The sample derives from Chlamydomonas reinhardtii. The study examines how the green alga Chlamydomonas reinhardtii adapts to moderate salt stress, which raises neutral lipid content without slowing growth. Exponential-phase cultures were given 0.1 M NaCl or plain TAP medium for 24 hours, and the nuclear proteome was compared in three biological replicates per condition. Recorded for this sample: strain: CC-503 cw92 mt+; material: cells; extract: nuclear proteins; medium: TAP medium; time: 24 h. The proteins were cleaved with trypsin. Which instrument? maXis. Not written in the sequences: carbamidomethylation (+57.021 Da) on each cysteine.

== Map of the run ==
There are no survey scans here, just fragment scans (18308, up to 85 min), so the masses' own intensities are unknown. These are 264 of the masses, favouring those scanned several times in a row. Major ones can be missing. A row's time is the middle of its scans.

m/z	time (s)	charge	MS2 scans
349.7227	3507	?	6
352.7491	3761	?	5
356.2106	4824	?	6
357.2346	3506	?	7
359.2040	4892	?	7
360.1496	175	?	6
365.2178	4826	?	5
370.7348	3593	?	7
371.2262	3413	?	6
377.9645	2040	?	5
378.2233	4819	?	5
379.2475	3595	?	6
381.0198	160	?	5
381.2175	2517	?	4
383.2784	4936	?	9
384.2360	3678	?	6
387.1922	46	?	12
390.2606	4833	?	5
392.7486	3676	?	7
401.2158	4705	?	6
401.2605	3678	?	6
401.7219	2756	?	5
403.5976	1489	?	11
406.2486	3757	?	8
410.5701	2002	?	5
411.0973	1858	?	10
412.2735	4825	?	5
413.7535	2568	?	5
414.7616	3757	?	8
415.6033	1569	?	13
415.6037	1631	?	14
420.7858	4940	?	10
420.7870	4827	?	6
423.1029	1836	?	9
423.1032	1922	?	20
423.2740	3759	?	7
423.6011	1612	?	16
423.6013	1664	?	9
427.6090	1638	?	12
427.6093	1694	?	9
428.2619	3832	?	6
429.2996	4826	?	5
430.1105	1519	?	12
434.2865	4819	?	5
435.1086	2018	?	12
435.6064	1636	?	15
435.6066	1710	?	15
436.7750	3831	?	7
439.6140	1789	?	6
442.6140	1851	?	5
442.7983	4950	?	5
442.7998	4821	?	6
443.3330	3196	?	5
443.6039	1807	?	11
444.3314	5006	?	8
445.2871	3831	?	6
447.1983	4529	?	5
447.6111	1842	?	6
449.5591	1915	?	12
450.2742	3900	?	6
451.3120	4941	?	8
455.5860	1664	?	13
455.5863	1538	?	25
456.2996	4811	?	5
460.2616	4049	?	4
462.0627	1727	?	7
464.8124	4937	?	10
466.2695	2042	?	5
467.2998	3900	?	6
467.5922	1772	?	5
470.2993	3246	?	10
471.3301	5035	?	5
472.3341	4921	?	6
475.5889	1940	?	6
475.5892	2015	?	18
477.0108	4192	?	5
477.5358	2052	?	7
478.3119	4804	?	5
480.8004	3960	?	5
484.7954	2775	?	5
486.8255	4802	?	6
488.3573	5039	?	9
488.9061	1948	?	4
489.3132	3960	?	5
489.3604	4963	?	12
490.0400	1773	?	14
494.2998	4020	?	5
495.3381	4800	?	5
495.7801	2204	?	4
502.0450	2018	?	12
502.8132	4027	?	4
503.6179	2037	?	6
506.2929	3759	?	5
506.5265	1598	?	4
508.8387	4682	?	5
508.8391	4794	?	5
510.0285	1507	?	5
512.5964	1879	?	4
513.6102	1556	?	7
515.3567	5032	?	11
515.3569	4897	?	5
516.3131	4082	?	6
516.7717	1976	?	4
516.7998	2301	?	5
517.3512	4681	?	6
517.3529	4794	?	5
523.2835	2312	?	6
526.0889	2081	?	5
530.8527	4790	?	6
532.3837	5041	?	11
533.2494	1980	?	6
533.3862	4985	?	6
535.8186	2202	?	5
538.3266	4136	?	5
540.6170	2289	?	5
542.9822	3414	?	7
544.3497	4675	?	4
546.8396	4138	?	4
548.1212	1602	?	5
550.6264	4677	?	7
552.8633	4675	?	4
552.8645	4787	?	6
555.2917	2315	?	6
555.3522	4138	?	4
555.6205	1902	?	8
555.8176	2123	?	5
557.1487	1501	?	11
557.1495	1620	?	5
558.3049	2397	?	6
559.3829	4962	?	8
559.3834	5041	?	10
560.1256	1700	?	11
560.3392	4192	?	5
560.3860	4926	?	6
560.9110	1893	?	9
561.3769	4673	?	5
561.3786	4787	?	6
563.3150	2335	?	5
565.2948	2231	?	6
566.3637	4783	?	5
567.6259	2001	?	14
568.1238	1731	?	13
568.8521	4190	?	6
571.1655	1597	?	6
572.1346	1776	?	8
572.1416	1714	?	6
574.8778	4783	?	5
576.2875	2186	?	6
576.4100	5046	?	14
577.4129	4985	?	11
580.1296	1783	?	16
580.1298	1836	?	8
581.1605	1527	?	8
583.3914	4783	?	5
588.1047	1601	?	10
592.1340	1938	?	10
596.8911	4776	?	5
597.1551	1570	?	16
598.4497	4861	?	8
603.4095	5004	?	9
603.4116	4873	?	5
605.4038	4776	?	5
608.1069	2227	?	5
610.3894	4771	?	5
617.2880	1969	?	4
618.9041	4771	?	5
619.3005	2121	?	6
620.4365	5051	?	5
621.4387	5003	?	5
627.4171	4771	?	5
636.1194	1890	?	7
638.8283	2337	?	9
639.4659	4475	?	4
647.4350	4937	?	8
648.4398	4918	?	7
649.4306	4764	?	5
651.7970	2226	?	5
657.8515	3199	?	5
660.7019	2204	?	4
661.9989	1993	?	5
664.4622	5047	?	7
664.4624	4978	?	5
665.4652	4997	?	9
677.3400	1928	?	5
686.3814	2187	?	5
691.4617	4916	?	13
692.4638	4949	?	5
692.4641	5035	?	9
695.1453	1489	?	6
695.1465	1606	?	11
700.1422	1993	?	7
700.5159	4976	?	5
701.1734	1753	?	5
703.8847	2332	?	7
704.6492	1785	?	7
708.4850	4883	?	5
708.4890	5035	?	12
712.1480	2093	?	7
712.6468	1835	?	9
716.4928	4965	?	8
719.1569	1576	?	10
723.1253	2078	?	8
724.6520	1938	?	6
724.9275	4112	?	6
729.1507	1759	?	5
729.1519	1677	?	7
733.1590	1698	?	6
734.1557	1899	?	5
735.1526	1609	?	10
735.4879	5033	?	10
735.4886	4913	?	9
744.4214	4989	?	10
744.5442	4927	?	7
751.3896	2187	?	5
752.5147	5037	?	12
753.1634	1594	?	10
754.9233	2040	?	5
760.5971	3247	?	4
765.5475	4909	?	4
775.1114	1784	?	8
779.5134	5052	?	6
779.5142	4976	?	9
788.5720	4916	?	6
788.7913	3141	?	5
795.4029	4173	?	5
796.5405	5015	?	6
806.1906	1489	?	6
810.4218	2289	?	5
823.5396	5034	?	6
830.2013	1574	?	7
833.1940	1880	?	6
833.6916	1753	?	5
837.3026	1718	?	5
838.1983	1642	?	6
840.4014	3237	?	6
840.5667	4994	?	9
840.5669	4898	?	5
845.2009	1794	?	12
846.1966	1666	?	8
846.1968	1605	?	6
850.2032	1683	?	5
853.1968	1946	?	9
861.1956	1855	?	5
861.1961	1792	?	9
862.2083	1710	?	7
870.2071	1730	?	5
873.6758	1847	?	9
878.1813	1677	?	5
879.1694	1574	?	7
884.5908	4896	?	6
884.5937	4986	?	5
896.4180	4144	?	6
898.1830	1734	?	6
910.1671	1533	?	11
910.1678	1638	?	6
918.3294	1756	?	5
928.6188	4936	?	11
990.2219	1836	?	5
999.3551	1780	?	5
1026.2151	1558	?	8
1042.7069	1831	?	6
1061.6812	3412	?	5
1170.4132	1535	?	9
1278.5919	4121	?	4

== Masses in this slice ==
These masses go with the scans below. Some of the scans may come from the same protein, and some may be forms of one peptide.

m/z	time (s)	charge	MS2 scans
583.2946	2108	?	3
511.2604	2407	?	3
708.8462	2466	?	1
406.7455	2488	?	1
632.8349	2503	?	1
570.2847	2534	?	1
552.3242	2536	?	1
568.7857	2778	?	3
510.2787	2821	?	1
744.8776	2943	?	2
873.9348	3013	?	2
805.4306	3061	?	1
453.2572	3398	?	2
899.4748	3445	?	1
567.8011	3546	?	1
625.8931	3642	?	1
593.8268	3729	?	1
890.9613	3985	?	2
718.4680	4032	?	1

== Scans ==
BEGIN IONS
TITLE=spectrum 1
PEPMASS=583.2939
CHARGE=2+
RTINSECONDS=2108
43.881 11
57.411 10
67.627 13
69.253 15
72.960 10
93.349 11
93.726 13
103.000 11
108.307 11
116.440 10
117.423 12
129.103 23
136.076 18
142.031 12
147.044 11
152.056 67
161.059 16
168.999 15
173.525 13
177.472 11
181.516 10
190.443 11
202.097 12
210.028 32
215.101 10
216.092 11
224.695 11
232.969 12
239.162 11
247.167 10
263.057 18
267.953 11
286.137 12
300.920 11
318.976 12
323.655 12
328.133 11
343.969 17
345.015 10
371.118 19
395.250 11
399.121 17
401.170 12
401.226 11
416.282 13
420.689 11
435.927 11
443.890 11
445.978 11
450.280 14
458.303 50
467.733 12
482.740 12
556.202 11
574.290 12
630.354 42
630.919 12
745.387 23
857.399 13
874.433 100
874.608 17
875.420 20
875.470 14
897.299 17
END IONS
Top candidate: YKEDGDVAIR [highly likely]
Peak identities:
| m/z | ion |
|---|---|
| 136.076 | imm Y |
| 458.303 | y4 |
| 574.290 | prec-H2O 2+ |
| 630.354 | y6 |
| 745.387 | y7 |
| 857.399 | y8-NH3 |
| 874.433 | y8 |

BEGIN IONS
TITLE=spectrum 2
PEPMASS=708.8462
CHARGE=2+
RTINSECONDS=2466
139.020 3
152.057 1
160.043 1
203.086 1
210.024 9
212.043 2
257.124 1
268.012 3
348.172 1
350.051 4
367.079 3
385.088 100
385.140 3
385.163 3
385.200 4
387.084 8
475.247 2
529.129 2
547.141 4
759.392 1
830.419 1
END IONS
Top candidate: MAAGQQAAAAAADAAK [about even]
Peak identities:
| m/z | ion |
|---|---|
| 203.086 | b2 |
| 475.247 | y5 |
| 759.392 | y9 |

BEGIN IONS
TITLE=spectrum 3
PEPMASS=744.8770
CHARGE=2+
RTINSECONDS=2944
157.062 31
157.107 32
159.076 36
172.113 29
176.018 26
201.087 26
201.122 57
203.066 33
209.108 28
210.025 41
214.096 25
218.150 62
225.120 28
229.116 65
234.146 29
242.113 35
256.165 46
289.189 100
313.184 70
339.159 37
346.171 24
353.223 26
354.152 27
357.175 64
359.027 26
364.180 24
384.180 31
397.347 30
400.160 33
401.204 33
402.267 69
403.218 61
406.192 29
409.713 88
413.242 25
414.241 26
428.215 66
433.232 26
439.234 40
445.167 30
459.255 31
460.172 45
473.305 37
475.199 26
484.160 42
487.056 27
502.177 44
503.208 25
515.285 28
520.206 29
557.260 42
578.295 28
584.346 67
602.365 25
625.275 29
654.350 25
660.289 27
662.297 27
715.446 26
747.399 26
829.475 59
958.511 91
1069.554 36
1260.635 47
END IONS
Top candidate: IDSSQEDLQALAAK [almost certain]
Peak identities:
| m/z | ion |
|---|---|
| 201.122 | a2 |
| 218.150 | y2 |
| 229.116 | b2 |
| 256.165 | int ALA |
| 289.189 | y3 |
| 313.184 | int LQA |
| 357.175 | int DLQ |
| 402.267 | y4 |
| 473.305 | y5 |
| 578.295 | y11-H2O 2+ |
| 584.346 | y6-NH3 |
| 660.289 | b6 |
| 829.475 | y8 |
| 958.511 | y9 |
| 1069.554 | y10-NH3 |
| 1260.635 | y12 |

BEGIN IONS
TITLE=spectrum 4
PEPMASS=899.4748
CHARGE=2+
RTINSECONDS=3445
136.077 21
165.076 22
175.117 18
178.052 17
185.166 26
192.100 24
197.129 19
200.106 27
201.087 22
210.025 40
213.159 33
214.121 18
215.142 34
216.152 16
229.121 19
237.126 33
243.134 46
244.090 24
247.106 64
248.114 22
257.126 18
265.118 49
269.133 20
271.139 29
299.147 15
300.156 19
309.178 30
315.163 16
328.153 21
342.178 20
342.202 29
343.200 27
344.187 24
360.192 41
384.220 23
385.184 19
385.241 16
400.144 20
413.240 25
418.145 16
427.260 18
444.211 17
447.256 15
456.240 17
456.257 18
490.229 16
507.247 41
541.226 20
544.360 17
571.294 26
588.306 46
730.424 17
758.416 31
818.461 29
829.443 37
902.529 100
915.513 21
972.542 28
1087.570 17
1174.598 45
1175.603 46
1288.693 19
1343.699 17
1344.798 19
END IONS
Top candidate: AELQRRVEEVEAAAAR [about even] / QAAALAEAEAAAGELQKR [less likely]
Another sequence also explains some of the peaks.
Peak identities (top candidate):
| m/z | ion |
|---|---|
| 175.117 | y1 |
| 201.087 | b2 |
| 571.294 | y6-NH3 |
| 588.306 | y6 |

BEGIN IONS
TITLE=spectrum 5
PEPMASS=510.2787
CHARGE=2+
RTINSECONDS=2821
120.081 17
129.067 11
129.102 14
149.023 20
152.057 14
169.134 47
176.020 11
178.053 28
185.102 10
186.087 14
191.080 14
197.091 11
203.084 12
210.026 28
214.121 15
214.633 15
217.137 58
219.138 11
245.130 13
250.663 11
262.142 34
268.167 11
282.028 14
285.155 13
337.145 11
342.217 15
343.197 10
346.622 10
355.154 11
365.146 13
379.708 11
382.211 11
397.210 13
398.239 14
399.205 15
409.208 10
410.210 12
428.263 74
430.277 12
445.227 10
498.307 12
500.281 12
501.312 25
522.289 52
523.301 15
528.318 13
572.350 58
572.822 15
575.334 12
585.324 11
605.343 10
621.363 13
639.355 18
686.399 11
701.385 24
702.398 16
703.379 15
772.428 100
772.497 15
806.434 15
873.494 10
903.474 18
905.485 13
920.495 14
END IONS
Top candidate: VNNAVLFDK [almost certain]
Peak identities:
| m/z | ion |
|---|---|
| 120.081 | imm F |
| 129.102 | y1-H2O |
| 197.091 | b2-NH3 |
| 214.121 | b2 |
| 262.142 | y2 |
| 399.205 | b4 |
| 409.208 | y3 |
| 522.289 | y4 |
| 621.363 | y5 |
| 806.434 | y7 |
| 903.474 | y8-NH3 |
| 920.495 | y8 |

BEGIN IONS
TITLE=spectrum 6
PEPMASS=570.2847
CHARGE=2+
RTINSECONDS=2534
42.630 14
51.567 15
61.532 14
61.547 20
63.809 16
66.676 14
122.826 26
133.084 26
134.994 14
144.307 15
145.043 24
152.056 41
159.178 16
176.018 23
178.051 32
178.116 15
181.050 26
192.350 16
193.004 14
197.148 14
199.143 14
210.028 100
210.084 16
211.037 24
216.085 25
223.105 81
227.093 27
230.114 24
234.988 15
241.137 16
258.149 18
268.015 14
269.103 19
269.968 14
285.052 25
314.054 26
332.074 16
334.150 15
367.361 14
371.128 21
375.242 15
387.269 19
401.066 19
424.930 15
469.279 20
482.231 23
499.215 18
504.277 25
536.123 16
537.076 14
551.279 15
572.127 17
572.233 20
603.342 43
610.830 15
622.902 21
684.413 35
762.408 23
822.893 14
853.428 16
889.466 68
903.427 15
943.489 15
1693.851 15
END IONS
Top candidate: SYGASAVEISR [more likely than not]
Peak identities:
| m/z | ion |
|---|---|
| 223.105 | a2 |
| 375.242 | y3 |
| 504.277 | y4 |
| 603.342 | y5 |
| 889.466 | y9 |

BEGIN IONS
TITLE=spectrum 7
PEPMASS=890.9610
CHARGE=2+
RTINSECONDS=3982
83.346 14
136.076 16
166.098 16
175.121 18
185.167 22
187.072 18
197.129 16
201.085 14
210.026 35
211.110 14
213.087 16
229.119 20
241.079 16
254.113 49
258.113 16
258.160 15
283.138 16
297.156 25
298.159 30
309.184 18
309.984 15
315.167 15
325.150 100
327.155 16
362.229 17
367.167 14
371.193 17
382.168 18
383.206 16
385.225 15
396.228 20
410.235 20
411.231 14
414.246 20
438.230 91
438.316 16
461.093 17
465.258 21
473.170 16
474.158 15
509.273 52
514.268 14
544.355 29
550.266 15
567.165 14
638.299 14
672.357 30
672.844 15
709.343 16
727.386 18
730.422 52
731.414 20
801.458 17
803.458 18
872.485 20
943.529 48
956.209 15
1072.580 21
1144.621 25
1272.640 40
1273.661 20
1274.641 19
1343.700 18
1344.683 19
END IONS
Top candidate: [Gln->pyro-Glu]-QAAALAEAEAAAGELQKR [almost certain]
Peak identities:
| m/z | ion |
|---|---|
| 175.121 | y1 |
| 187.072 | int GE |
| 254.113 | b3 |
| 297.156 | a4 |
| 325.150 | b4 |
| 371.193 | int ELQ |
| 414.246 | y3-NH3 |
| 438.230 | b5 |
| 509.273 | b6 |
| 544.355 | y4 |
| 672.357 | y13 2+ |
| 709.343 | b8 |
| 730.422 | y6 |
| 801.458 | y7 |
| 872.485 | y8 |
| 943.529 | y9 |
| 1072.580 | y10 |
| 1272.640 | y12 |
| 1343.700 | y13 |

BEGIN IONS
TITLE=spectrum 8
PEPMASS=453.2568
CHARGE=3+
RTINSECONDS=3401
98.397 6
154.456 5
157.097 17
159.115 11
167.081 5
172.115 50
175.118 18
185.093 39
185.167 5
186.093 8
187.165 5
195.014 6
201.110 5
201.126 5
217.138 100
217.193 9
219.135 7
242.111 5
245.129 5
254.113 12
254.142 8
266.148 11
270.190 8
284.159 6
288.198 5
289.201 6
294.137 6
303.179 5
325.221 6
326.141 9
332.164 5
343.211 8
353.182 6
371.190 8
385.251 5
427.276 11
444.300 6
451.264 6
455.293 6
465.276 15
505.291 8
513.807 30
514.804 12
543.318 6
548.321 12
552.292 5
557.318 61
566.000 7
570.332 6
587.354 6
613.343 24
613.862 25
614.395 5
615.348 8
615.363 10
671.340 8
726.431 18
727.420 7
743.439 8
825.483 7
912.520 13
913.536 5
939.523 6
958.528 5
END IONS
Top candidate: MISPSVLADRLR [almost certain]
Peak identities:
| m/z | ion |
|---|---|
| 175.118 | y1 |
| 217.138 | a2 |
| 245.129 | b2 |
| 266.148 | int PSV-H2O |
| 270.190 | y2-H2O |
| 284.159 | int PSV |
| 288.198 | y2 |
| 332.164 | b3 |
| 371.190 | int SPSV |
| 427.276 | y3-NH3 |
| 444.300 | y3 |
| 465.276 | y8 2+ |
| 505.291 | y9-NH3 2+ |
| 513.807 | y9 2+ |
| 548.321 | y10-H2O 2+ |
| 557.318 | y10 2+ |
| 613.343 | y5-NH3 |
| 613.862 | y11 2+ |
| 726.431 | y6-NH3 |
| 743.439 | y6 |
| 825.483 | y7-NH3 |
| 912.520 | y8-NH3 |

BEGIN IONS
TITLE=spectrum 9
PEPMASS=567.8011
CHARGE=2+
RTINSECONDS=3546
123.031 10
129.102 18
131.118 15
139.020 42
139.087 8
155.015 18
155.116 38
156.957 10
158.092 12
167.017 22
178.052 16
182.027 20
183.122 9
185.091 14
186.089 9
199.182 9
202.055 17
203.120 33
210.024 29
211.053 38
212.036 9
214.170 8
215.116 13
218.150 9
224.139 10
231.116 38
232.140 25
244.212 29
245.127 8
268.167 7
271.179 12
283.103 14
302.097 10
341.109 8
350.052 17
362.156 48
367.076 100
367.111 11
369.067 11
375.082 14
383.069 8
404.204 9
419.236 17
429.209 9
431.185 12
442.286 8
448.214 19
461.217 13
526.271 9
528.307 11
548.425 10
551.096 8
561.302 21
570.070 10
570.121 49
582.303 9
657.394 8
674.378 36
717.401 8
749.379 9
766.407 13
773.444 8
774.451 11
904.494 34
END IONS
Top candidate: VMMVLITDGR [almost certain]
Peak identities:
| m/z | ion |
|---|---|
| 158.092 | y1-NH3 |
| 203.120 | a2 |
| 215.116 | y2-NH3 |
| 231.116 | b2 |
| 232.140 | y2 |
| 362.156 | b3 |
| 431.185 | y4-NH3 |
| 448.214 | y4 |
| 461.217 | b4 |
| 561.302 | y5 |
| 674.378 | y6 |
| 773.444 | y7 |
| 904.494 | y8 |

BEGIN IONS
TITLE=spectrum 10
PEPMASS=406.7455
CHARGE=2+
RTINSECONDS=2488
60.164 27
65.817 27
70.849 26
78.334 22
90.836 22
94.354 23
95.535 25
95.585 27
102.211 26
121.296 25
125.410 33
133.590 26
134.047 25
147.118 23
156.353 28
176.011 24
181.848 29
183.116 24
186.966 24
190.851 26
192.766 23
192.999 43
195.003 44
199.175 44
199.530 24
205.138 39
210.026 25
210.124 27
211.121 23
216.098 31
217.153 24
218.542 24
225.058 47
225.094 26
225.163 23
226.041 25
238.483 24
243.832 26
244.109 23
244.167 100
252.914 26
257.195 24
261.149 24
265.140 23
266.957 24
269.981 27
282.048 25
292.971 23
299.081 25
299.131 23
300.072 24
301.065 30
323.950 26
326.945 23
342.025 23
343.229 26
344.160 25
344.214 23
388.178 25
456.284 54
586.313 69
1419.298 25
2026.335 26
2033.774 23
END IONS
Top candidate: LLNEVPK [highly likely]
Peak identities:
| m/z | ion |
|---|---|
| 244.167 | y2 |
| 343.229 | y3 |
| 586.313 | y5 |

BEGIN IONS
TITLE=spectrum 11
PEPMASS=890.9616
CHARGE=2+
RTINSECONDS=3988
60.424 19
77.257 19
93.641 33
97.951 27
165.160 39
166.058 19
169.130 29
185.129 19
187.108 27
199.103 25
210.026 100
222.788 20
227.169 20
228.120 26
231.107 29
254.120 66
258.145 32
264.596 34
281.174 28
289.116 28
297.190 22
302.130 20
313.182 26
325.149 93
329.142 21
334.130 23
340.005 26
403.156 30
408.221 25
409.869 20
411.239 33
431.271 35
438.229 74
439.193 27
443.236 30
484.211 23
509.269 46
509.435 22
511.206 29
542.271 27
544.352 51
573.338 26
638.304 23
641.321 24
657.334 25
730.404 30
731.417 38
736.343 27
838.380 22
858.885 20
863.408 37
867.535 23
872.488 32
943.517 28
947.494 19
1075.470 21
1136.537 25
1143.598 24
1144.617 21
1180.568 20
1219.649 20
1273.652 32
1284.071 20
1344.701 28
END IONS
The same precursor as scan 7 and at about the same time. Recurring here: that scan's b4, b5, b6, y4, y8 and y9.
Top candidate: [Gln->pyro-Glu]-QAAALAEAEAAAGELQKR [highly likely]
Peak identities:
| m/z | ion |
|---|---|
| 325.149 | b4 |
| 329.142 | int AAGE |
| 431.271 | y3 |
| 438.229 | b5 |
| 509.269 | b6 |
| 544.352 | y4 |
| 638.304 | b7 |
| 730.404 | y6 |
| 838.380 | b9 |
| 872.488 | y8 |
| 943.517 | y9 |
| 1143.598 | y11 |

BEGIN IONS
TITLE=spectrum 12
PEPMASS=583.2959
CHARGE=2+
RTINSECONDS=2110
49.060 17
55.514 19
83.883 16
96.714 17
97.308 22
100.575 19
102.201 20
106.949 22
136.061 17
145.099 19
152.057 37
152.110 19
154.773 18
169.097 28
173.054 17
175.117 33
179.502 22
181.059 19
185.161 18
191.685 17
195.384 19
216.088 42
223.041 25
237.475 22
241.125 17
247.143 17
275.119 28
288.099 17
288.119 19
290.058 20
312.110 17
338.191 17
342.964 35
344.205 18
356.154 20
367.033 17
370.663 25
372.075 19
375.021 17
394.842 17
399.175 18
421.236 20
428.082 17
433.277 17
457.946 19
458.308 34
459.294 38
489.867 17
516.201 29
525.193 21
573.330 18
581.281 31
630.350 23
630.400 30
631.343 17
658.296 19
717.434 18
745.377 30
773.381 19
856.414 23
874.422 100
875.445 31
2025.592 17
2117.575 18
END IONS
The same precursor as scan 1 and at about the same time. The peaks in common include that scan's y4, y6, y7 and y8.
Top candidate: YKEDGDVAIR [almost certain]
Peak identities:
| m/z | ion |
|---|---|
| 175.117 | y1 |
| 458.308 | y4 |
| 573.330 | y5 |
| 630.350 | y6 |
| 745.377 | y7 |
| 856.414 | y8-H2O |
| 874.422 | y8 |

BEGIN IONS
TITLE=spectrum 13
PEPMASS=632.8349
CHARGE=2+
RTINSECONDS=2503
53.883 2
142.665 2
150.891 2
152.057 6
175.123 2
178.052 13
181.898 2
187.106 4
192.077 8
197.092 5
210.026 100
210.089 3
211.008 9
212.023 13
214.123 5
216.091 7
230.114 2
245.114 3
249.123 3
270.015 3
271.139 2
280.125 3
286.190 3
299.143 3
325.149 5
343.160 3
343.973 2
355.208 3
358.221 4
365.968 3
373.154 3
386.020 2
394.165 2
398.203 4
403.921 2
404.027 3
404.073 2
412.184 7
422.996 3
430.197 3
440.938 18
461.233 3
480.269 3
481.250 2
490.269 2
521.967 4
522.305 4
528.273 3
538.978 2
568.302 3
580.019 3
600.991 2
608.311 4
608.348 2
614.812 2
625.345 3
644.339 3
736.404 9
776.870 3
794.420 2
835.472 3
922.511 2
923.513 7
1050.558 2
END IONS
Top candidate: [Acetyl]-ATQSVQTFGRK [almost certain]
Peak identities:
| m/z | ion |
|---|---|
| 187.106 | a2 |
| 197.092 | b2-H2O |
| 286.190 | y2-NH3 |
| 325.149 | b3-H2O |
| 343.160 | b3 |
| 412.184 | b4-H2O |
| 430.197 | b4 |
| 490.269 | y4-NH3 |
| 608.348 | y5 |
| 736.404 | y6 |
| 835.472 | y7 |
| 922.511 | y8 |
| 1050.558 | y9 |

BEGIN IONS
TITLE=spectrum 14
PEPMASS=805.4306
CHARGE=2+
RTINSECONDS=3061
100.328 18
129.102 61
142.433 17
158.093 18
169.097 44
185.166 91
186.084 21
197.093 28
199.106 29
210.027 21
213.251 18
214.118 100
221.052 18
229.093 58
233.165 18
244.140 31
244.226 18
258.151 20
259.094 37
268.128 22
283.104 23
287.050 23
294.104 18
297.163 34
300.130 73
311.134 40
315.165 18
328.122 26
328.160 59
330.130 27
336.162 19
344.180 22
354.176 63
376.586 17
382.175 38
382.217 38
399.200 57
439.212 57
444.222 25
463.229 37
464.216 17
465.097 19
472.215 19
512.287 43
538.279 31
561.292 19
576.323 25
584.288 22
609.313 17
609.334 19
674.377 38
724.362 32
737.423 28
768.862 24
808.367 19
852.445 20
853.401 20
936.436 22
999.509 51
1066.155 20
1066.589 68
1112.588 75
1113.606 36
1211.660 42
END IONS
Against scan 5, this peptide measures about 590.30 Da heavier. Shared peaks include that scan's b2 and b4. Shifted by that mass: scan 5's y2 to 852.445 (y7 here), y3 to 999.509 (y8 here), y4 to 1112.588 (y9 here), y5 to 1211.660 (y10 here).
Top candidate: VNNAVLFDKAVYEK [almost certain]
Peak identities:
| m/z | ion |
|---|---|
| 129.102 | y1-H2O |
| 197.093 | b2-NH3 |
| 214.118 | b2 |
| 300.130 | int NNA |
| 311.134 | b3-NH3 |
| 315.165 | int DKA |
| 328.160 | b3 |
| 382.175 | b4-NH3 |
| 399.200 | b4 |
| 439.212 | y3 |
| 538.279 | y4 |
| 609.334 | y5 |
| 737.423 | y6 |
| 852.445 | y7 |
| 999.509 | y8 |
| 1112.588 | y9 |
| 1211.660 | y10 |

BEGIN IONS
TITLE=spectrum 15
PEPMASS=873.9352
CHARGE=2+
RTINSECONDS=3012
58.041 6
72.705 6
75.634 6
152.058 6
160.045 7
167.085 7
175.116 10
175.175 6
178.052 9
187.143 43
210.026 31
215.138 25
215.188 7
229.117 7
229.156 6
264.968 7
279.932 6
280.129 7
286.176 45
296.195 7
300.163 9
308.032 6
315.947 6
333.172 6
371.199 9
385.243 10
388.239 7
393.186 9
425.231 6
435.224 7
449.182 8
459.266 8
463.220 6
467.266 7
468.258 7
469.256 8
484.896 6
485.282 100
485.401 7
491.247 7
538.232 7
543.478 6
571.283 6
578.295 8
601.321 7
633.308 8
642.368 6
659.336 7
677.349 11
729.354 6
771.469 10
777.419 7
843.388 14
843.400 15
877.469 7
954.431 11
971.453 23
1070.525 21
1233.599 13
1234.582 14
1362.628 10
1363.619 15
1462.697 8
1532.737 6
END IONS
Top candidate: TLAVEYVQNEDPNVR [almost certain]
Peak identities:
| m/z | ion |
|---|---|
| 175.116 | y1 |
| 187.143 | a2 |
| 215.138 | b2 |
| 229.117 | int VE |
| 286.176 | b3 |
| 371.199 | y3-NH3 |
| 385.243 | b4 |
| 463.220 | int AVEY |
| 468.258 | y4-NH3 |
| 485.282 | y4 |
| 491.247 | int VEYV |
| 659.336 | b6-H2O |
| 677.349 | b6 |
| 729.354 | y6 |
| 843.400 | y7 |
| 954.431 | y8-NH3 |
| 971.453 | y8 |
| 1070.525 | y9 |
| 1233.599 | y10 |
| 1362.628 | y11 |
| 1532.737 | y13 |

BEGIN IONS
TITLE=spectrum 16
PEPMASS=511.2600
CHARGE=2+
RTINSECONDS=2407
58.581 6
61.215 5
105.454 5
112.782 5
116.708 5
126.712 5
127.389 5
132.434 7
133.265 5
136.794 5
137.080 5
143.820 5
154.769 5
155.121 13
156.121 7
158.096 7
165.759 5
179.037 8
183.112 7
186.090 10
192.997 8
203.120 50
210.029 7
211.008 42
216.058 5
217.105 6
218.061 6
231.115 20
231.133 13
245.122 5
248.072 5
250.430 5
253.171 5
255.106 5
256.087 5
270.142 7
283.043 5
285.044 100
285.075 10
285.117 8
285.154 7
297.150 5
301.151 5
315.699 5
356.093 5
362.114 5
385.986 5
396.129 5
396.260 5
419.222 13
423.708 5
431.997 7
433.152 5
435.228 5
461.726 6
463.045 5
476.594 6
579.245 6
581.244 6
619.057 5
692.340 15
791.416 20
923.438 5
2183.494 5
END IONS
Top candidate: VMVICSNAK [almost certain]
Peak identities:
| m/z | ion |
|---|---|
| 203.120 | a2 |
| 231.115 | b2 |
| 362.114 | int CSN |
| 419.222 | y4 |
| 461.726 | y8 2+ |
| 579.245 | y5 |
| 692.340 | y6 |
| 791.416 | y7 |

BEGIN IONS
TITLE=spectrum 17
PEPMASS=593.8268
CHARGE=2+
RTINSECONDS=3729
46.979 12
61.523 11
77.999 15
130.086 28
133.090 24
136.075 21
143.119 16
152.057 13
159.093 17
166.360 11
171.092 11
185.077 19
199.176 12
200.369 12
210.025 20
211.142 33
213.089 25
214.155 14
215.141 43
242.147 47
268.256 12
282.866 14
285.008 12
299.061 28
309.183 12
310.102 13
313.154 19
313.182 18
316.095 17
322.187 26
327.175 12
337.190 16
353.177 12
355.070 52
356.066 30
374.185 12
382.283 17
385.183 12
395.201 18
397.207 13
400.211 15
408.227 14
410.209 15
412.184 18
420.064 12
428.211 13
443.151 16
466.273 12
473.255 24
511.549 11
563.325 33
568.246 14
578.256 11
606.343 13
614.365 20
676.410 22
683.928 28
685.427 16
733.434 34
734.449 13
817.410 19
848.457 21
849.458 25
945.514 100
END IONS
Top candidate: LQPDGLAAVFR [highly likely]
Peak identities:
| m/z | ion |
|---|---|
| 214.155 | a2 |
| 242.147 | b2 |
| 313.182 | int GLAA |
| 322.187 | y2 |
| 473.255 | y9 2+ |
| 563.325 | y5 |
| 676.410 | y6 |
| 733.434 | y7 |
| 848.457 | y8 |
| 945.514 | y9 |

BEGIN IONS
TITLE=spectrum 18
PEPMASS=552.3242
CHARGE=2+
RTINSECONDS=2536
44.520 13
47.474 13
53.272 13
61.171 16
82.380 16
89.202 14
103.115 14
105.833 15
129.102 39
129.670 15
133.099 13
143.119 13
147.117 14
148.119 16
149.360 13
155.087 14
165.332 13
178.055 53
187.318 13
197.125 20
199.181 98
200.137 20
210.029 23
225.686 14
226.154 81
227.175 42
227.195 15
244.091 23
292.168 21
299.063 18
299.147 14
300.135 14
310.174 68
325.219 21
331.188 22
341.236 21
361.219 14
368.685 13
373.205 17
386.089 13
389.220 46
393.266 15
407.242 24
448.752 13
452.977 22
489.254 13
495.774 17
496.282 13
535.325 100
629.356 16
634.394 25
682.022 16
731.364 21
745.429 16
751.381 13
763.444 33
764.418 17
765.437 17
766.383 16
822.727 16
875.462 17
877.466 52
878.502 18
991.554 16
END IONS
Against scan 10, this peptide measures about 291.16 Da heavier. Moved by the same mass: scan 10's y2 to 535.325 (y4 here), y3 to 634.394 (y5 here), y5 to 877.466 (y7 here).
Top candidate: LLNEVPKYK [highly likely]
Peak identities:
| m/z | ion |
|---|---|
| 129.102 | y1-H2O |
| 199.181 | a2 |
| 227.175 | b2 |
| 310.174 | y2 |
| 389.220 | int PKY |
| 535.325 | y4 |
| 634.394 | y5 |
| 745.429 | y6-H2O |
| 763.444 | y6 |
| 877.466 | y7 |

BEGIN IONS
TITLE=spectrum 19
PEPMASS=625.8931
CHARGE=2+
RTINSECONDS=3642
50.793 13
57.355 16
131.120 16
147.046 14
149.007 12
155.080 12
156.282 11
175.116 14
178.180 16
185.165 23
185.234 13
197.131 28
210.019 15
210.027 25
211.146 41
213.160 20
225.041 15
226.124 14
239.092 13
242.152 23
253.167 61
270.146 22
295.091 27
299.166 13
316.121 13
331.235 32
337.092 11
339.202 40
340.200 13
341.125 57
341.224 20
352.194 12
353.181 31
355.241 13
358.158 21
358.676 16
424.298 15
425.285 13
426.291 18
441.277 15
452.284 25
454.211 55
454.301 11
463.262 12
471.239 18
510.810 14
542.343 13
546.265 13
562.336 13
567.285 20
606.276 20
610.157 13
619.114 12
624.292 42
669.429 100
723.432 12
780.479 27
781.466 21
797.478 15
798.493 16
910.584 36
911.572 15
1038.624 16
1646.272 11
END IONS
Top candidate: VLQLQPLQLAK [almost certain]
Peak identities:
| m/z | ion |
|---|---|
| 185.165 | a2 |
| 213.160 | b2 |
| 331.235 | y3 |
| 339.202 | int LQP |
| 341.224 | b3 |
| 452.284 | int LQPL |
| 454.301 | b4 |
| 669.429 | y6 |
| 797.478 | y7 |
| 910.584 | y8 |
| 1038.624 | y9 |

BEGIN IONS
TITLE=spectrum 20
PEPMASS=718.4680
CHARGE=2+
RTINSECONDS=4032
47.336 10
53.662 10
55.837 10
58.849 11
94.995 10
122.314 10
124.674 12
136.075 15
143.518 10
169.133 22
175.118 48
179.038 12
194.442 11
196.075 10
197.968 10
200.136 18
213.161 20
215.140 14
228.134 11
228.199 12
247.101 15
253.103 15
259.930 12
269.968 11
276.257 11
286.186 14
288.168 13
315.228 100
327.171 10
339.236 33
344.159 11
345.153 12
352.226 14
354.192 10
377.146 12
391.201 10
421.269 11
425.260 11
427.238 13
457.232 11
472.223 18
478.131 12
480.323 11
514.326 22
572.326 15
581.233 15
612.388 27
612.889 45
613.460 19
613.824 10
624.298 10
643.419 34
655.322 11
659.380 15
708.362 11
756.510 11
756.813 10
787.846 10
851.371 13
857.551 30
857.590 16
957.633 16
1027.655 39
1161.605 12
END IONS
Top candidate: LVPVAVTLNLLKR [almost certain]
Peak identities:
| m/z | ion |
|---|---|
| 175.118 | y1 |
| 213.161 | b2 |
| 286.186 | y2-NH3 |
| 480.323 | b5 |
| 514.326 | y9 2+ |
| 612.388 | y11 2+ |
| 643.419 | y5 |
| 756.510 | y6 |
| 857.551 | y7 |
| 1027.655 | y9 |

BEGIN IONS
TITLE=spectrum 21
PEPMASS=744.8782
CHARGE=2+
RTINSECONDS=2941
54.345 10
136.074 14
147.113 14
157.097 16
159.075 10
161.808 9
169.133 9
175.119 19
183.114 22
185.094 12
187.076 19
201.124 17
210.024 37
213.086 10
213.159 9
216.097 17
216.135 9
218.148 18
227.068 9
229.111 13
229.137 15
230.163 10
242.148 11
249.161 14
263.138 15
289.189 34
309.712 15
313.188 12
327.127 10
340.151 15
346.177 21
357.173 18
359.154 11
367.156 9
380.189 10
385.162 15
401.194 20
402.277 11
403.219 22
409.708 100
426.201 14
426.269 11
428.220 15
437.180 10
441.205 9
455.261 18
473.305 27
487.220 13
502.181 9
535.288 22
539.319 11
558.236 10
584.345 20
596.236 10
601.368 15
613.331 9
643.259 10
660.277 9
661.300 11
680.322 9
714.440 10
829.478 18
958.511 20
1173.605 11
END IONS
Same precursor as scan 3 and at about the same time. Recurring here: scan 3's b6, y2, y3, y4, y5, y8 and y9.
Top candidate: IDSSQEDLQALAAK [almost certain]
Peak identities:
| m/z | ion |
|---|---|
| 147.113 | y1 |
| 201.124 | a2 |
| 218.148 | y2 |
| 289.189 | y3 |
| 313.188 | int LQA |
| 357.173 | int DLQ |
| 402.277 | y4 |
| 426.269 | int LQAL |
| 473.305 | y5 |
| 535.288 | y10-NH3 2+ |
| 584.345 | y6-NH3 |
| 601.368 | y6 |
| 643.259 | b6-NH3 |
| 660.277 | b6 |
| 714.440 | y7 |
| 829.478 | y8 |
| 958.511 | y9 |
| 1173.605 | y11 |

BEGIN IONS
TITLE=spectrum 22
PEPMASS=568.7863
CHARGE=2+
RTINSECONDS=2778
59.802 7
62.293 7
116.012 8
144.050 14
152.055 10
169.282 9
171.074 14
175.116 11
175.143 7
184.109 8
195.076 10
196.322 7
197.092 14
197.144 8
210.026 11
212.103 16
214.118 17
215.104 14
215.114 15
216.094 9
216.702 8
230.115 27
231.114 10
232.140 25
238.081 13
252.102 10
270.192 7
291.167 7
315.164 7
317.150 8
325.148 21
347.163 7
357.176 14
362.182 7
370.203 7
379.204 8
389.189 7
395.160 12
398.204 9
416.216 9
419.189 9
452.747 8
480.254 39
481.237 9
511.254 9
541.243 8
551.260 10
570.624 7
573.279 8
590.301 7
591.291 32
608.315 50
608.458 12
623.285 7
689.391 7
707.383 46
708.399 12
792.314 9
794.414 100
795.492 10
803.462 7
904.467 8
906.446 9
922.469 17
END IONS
Relative to scan 13, this peptide measures about 128.10 Da lighter. Shifted by that mass: scan 13's y5 to 480.254 (y4 here), y6 to 608.315 (y5 here), y7 to 707.383 (y6 here), y8 to 794.414 (y7 here), y9 to 922.469 (y8 here).
Top candidate: [Acetyl]-ATQSVQTFGR [almost certain]
Peak identities:
| m/z | ion |
|---|---|
| 175.116 | y1 |
| 197.092 | b2-H2O |
| 212.103 | int TQ-H2O |
| 215.104 | b2 |
| 215.114 | y2-NH3 |
| 230.115 | int TQ |
| 232.140 | y2 |
| 315.164 | a3 |
| 325.148 | b3-H2O |
| 362.182 | y3-NH3 |
| 379.204 | y3 |
| 416.216 | int TQSV |
| 480.254 | y4 |
| 511.254 | b5-H2O |
| 590.301 | y5-H2O |
| 591.291 | y5-NH3 |
| 608.315 | y5 |
| 707.383 | y6 |
| 794.414 | y7 |
| 904.467 | y8-H2O |
| 922.469 | y8 |

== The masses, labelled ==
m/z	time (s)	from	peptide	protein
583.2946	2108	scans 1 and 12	YKEDGDVAIR	RRM domain-containing protein (A0A2K3CVI3)
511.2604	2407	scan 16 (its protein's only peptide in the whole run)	VMVICSNAK	rpl36 (rests on one peptide)
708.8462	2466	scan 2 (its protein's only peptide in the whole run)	MAAGQQAAAAAADAAK (uncertain)	ATP-dependent RNA helicase (A0A2K3E676), if the peptide is right (rests on one peptide)
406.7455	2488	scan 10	LLNEVPK	40S ribosomal protein S25 (A8IZ36)
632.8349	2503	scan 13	[Acetyl]-ATQSVQTFGRK	Small ribosomal subunit protein uS9c (A8HSU7)
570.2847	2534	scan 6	SYGASAVEISR (uncertain)	Uncharacterized protein (A0A2K3DDD5), if the peptide is right
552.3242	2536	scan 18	LLNEVPKYK	40S ribosomal protein S25 (A8IZ36)
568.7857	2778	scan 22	[Acetyl]-ATQSVQTFGR	Small ribosomal subunit protein uS9c (A8HSU7)
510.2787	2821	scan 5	VNNAVLFDK	40S ribosomal protein S25 (A8IZ36)
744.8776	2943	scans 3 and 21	IDSSQEDLQALAAK	Uncharacterized protein (A0A2K3DDD5)
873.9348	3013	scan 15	TLAVEYVQNEDPNVR	RRM domain-containing protein (A0A2K3CVI3)
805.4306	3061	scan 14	VNNAVLFDKAVYEK	40S ribosomal protein S25 (A8IZ36)
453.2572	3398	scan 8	MISPSVLADRLR	40S ribosomal protein S25 (A8IZ36)
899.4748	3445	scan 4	AELQRRVEEVEAAAAR (uncertain)	-
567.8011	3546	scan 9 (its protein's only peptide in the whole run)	VMMVLITDGR	Mg-protoporphyrin IX chelatase (A8I531) (rests on one peptide)
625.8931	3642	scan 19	VLQLQPLQLAK	Uncharacterized protein (A0A2K3E5R2)
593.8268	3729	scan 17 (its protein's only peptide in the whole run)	LQPDGLAAVFR	Uncharacterized protein (A0A2K3E5I9) (rests on one peptide)
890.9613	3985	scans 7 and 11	[Gln->pyro-Glu]-QAAALAEAEAAAGELQKR	Uncharacterized protein (A0A2K3DDD5)
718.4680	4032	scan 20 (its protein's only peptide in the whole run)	LVPVAVTLNLLKR	adenylate kinase (A0A2K3E6L7) (rests on one peptide)

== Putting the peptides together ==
- Scans 1, 12 and 15: 2 peptides of RRM domain-containing protein (CHLRE_16g674250v5, A0A2K3CVI3). These scans cover residues 49-58 and 155-169 of its 298 residues.
- Scans 3, 7, 11 and 21: 2 peptides of Uncharacterized protein (CHLRE_09g392800v5, A0A2K3DDD5). These scans cover residues 92-105 and 132-149 of its 962 residues. Scan 6 may belong here too.
- Scans 5, 8, 10, 14 and 18: 5 peptides of 40S ribosomal protein S25 (CHLRE_08g382500v5, A8IZ36). These scans cover residues 36-70 of its 107 residues.
- Scans 13 and 22: 2 peptides of Small ribosomal subunit protein uS9c (CHLRE_13g573351v5, A8HSU7). These scans cover residues 2-12 of its 142 residues.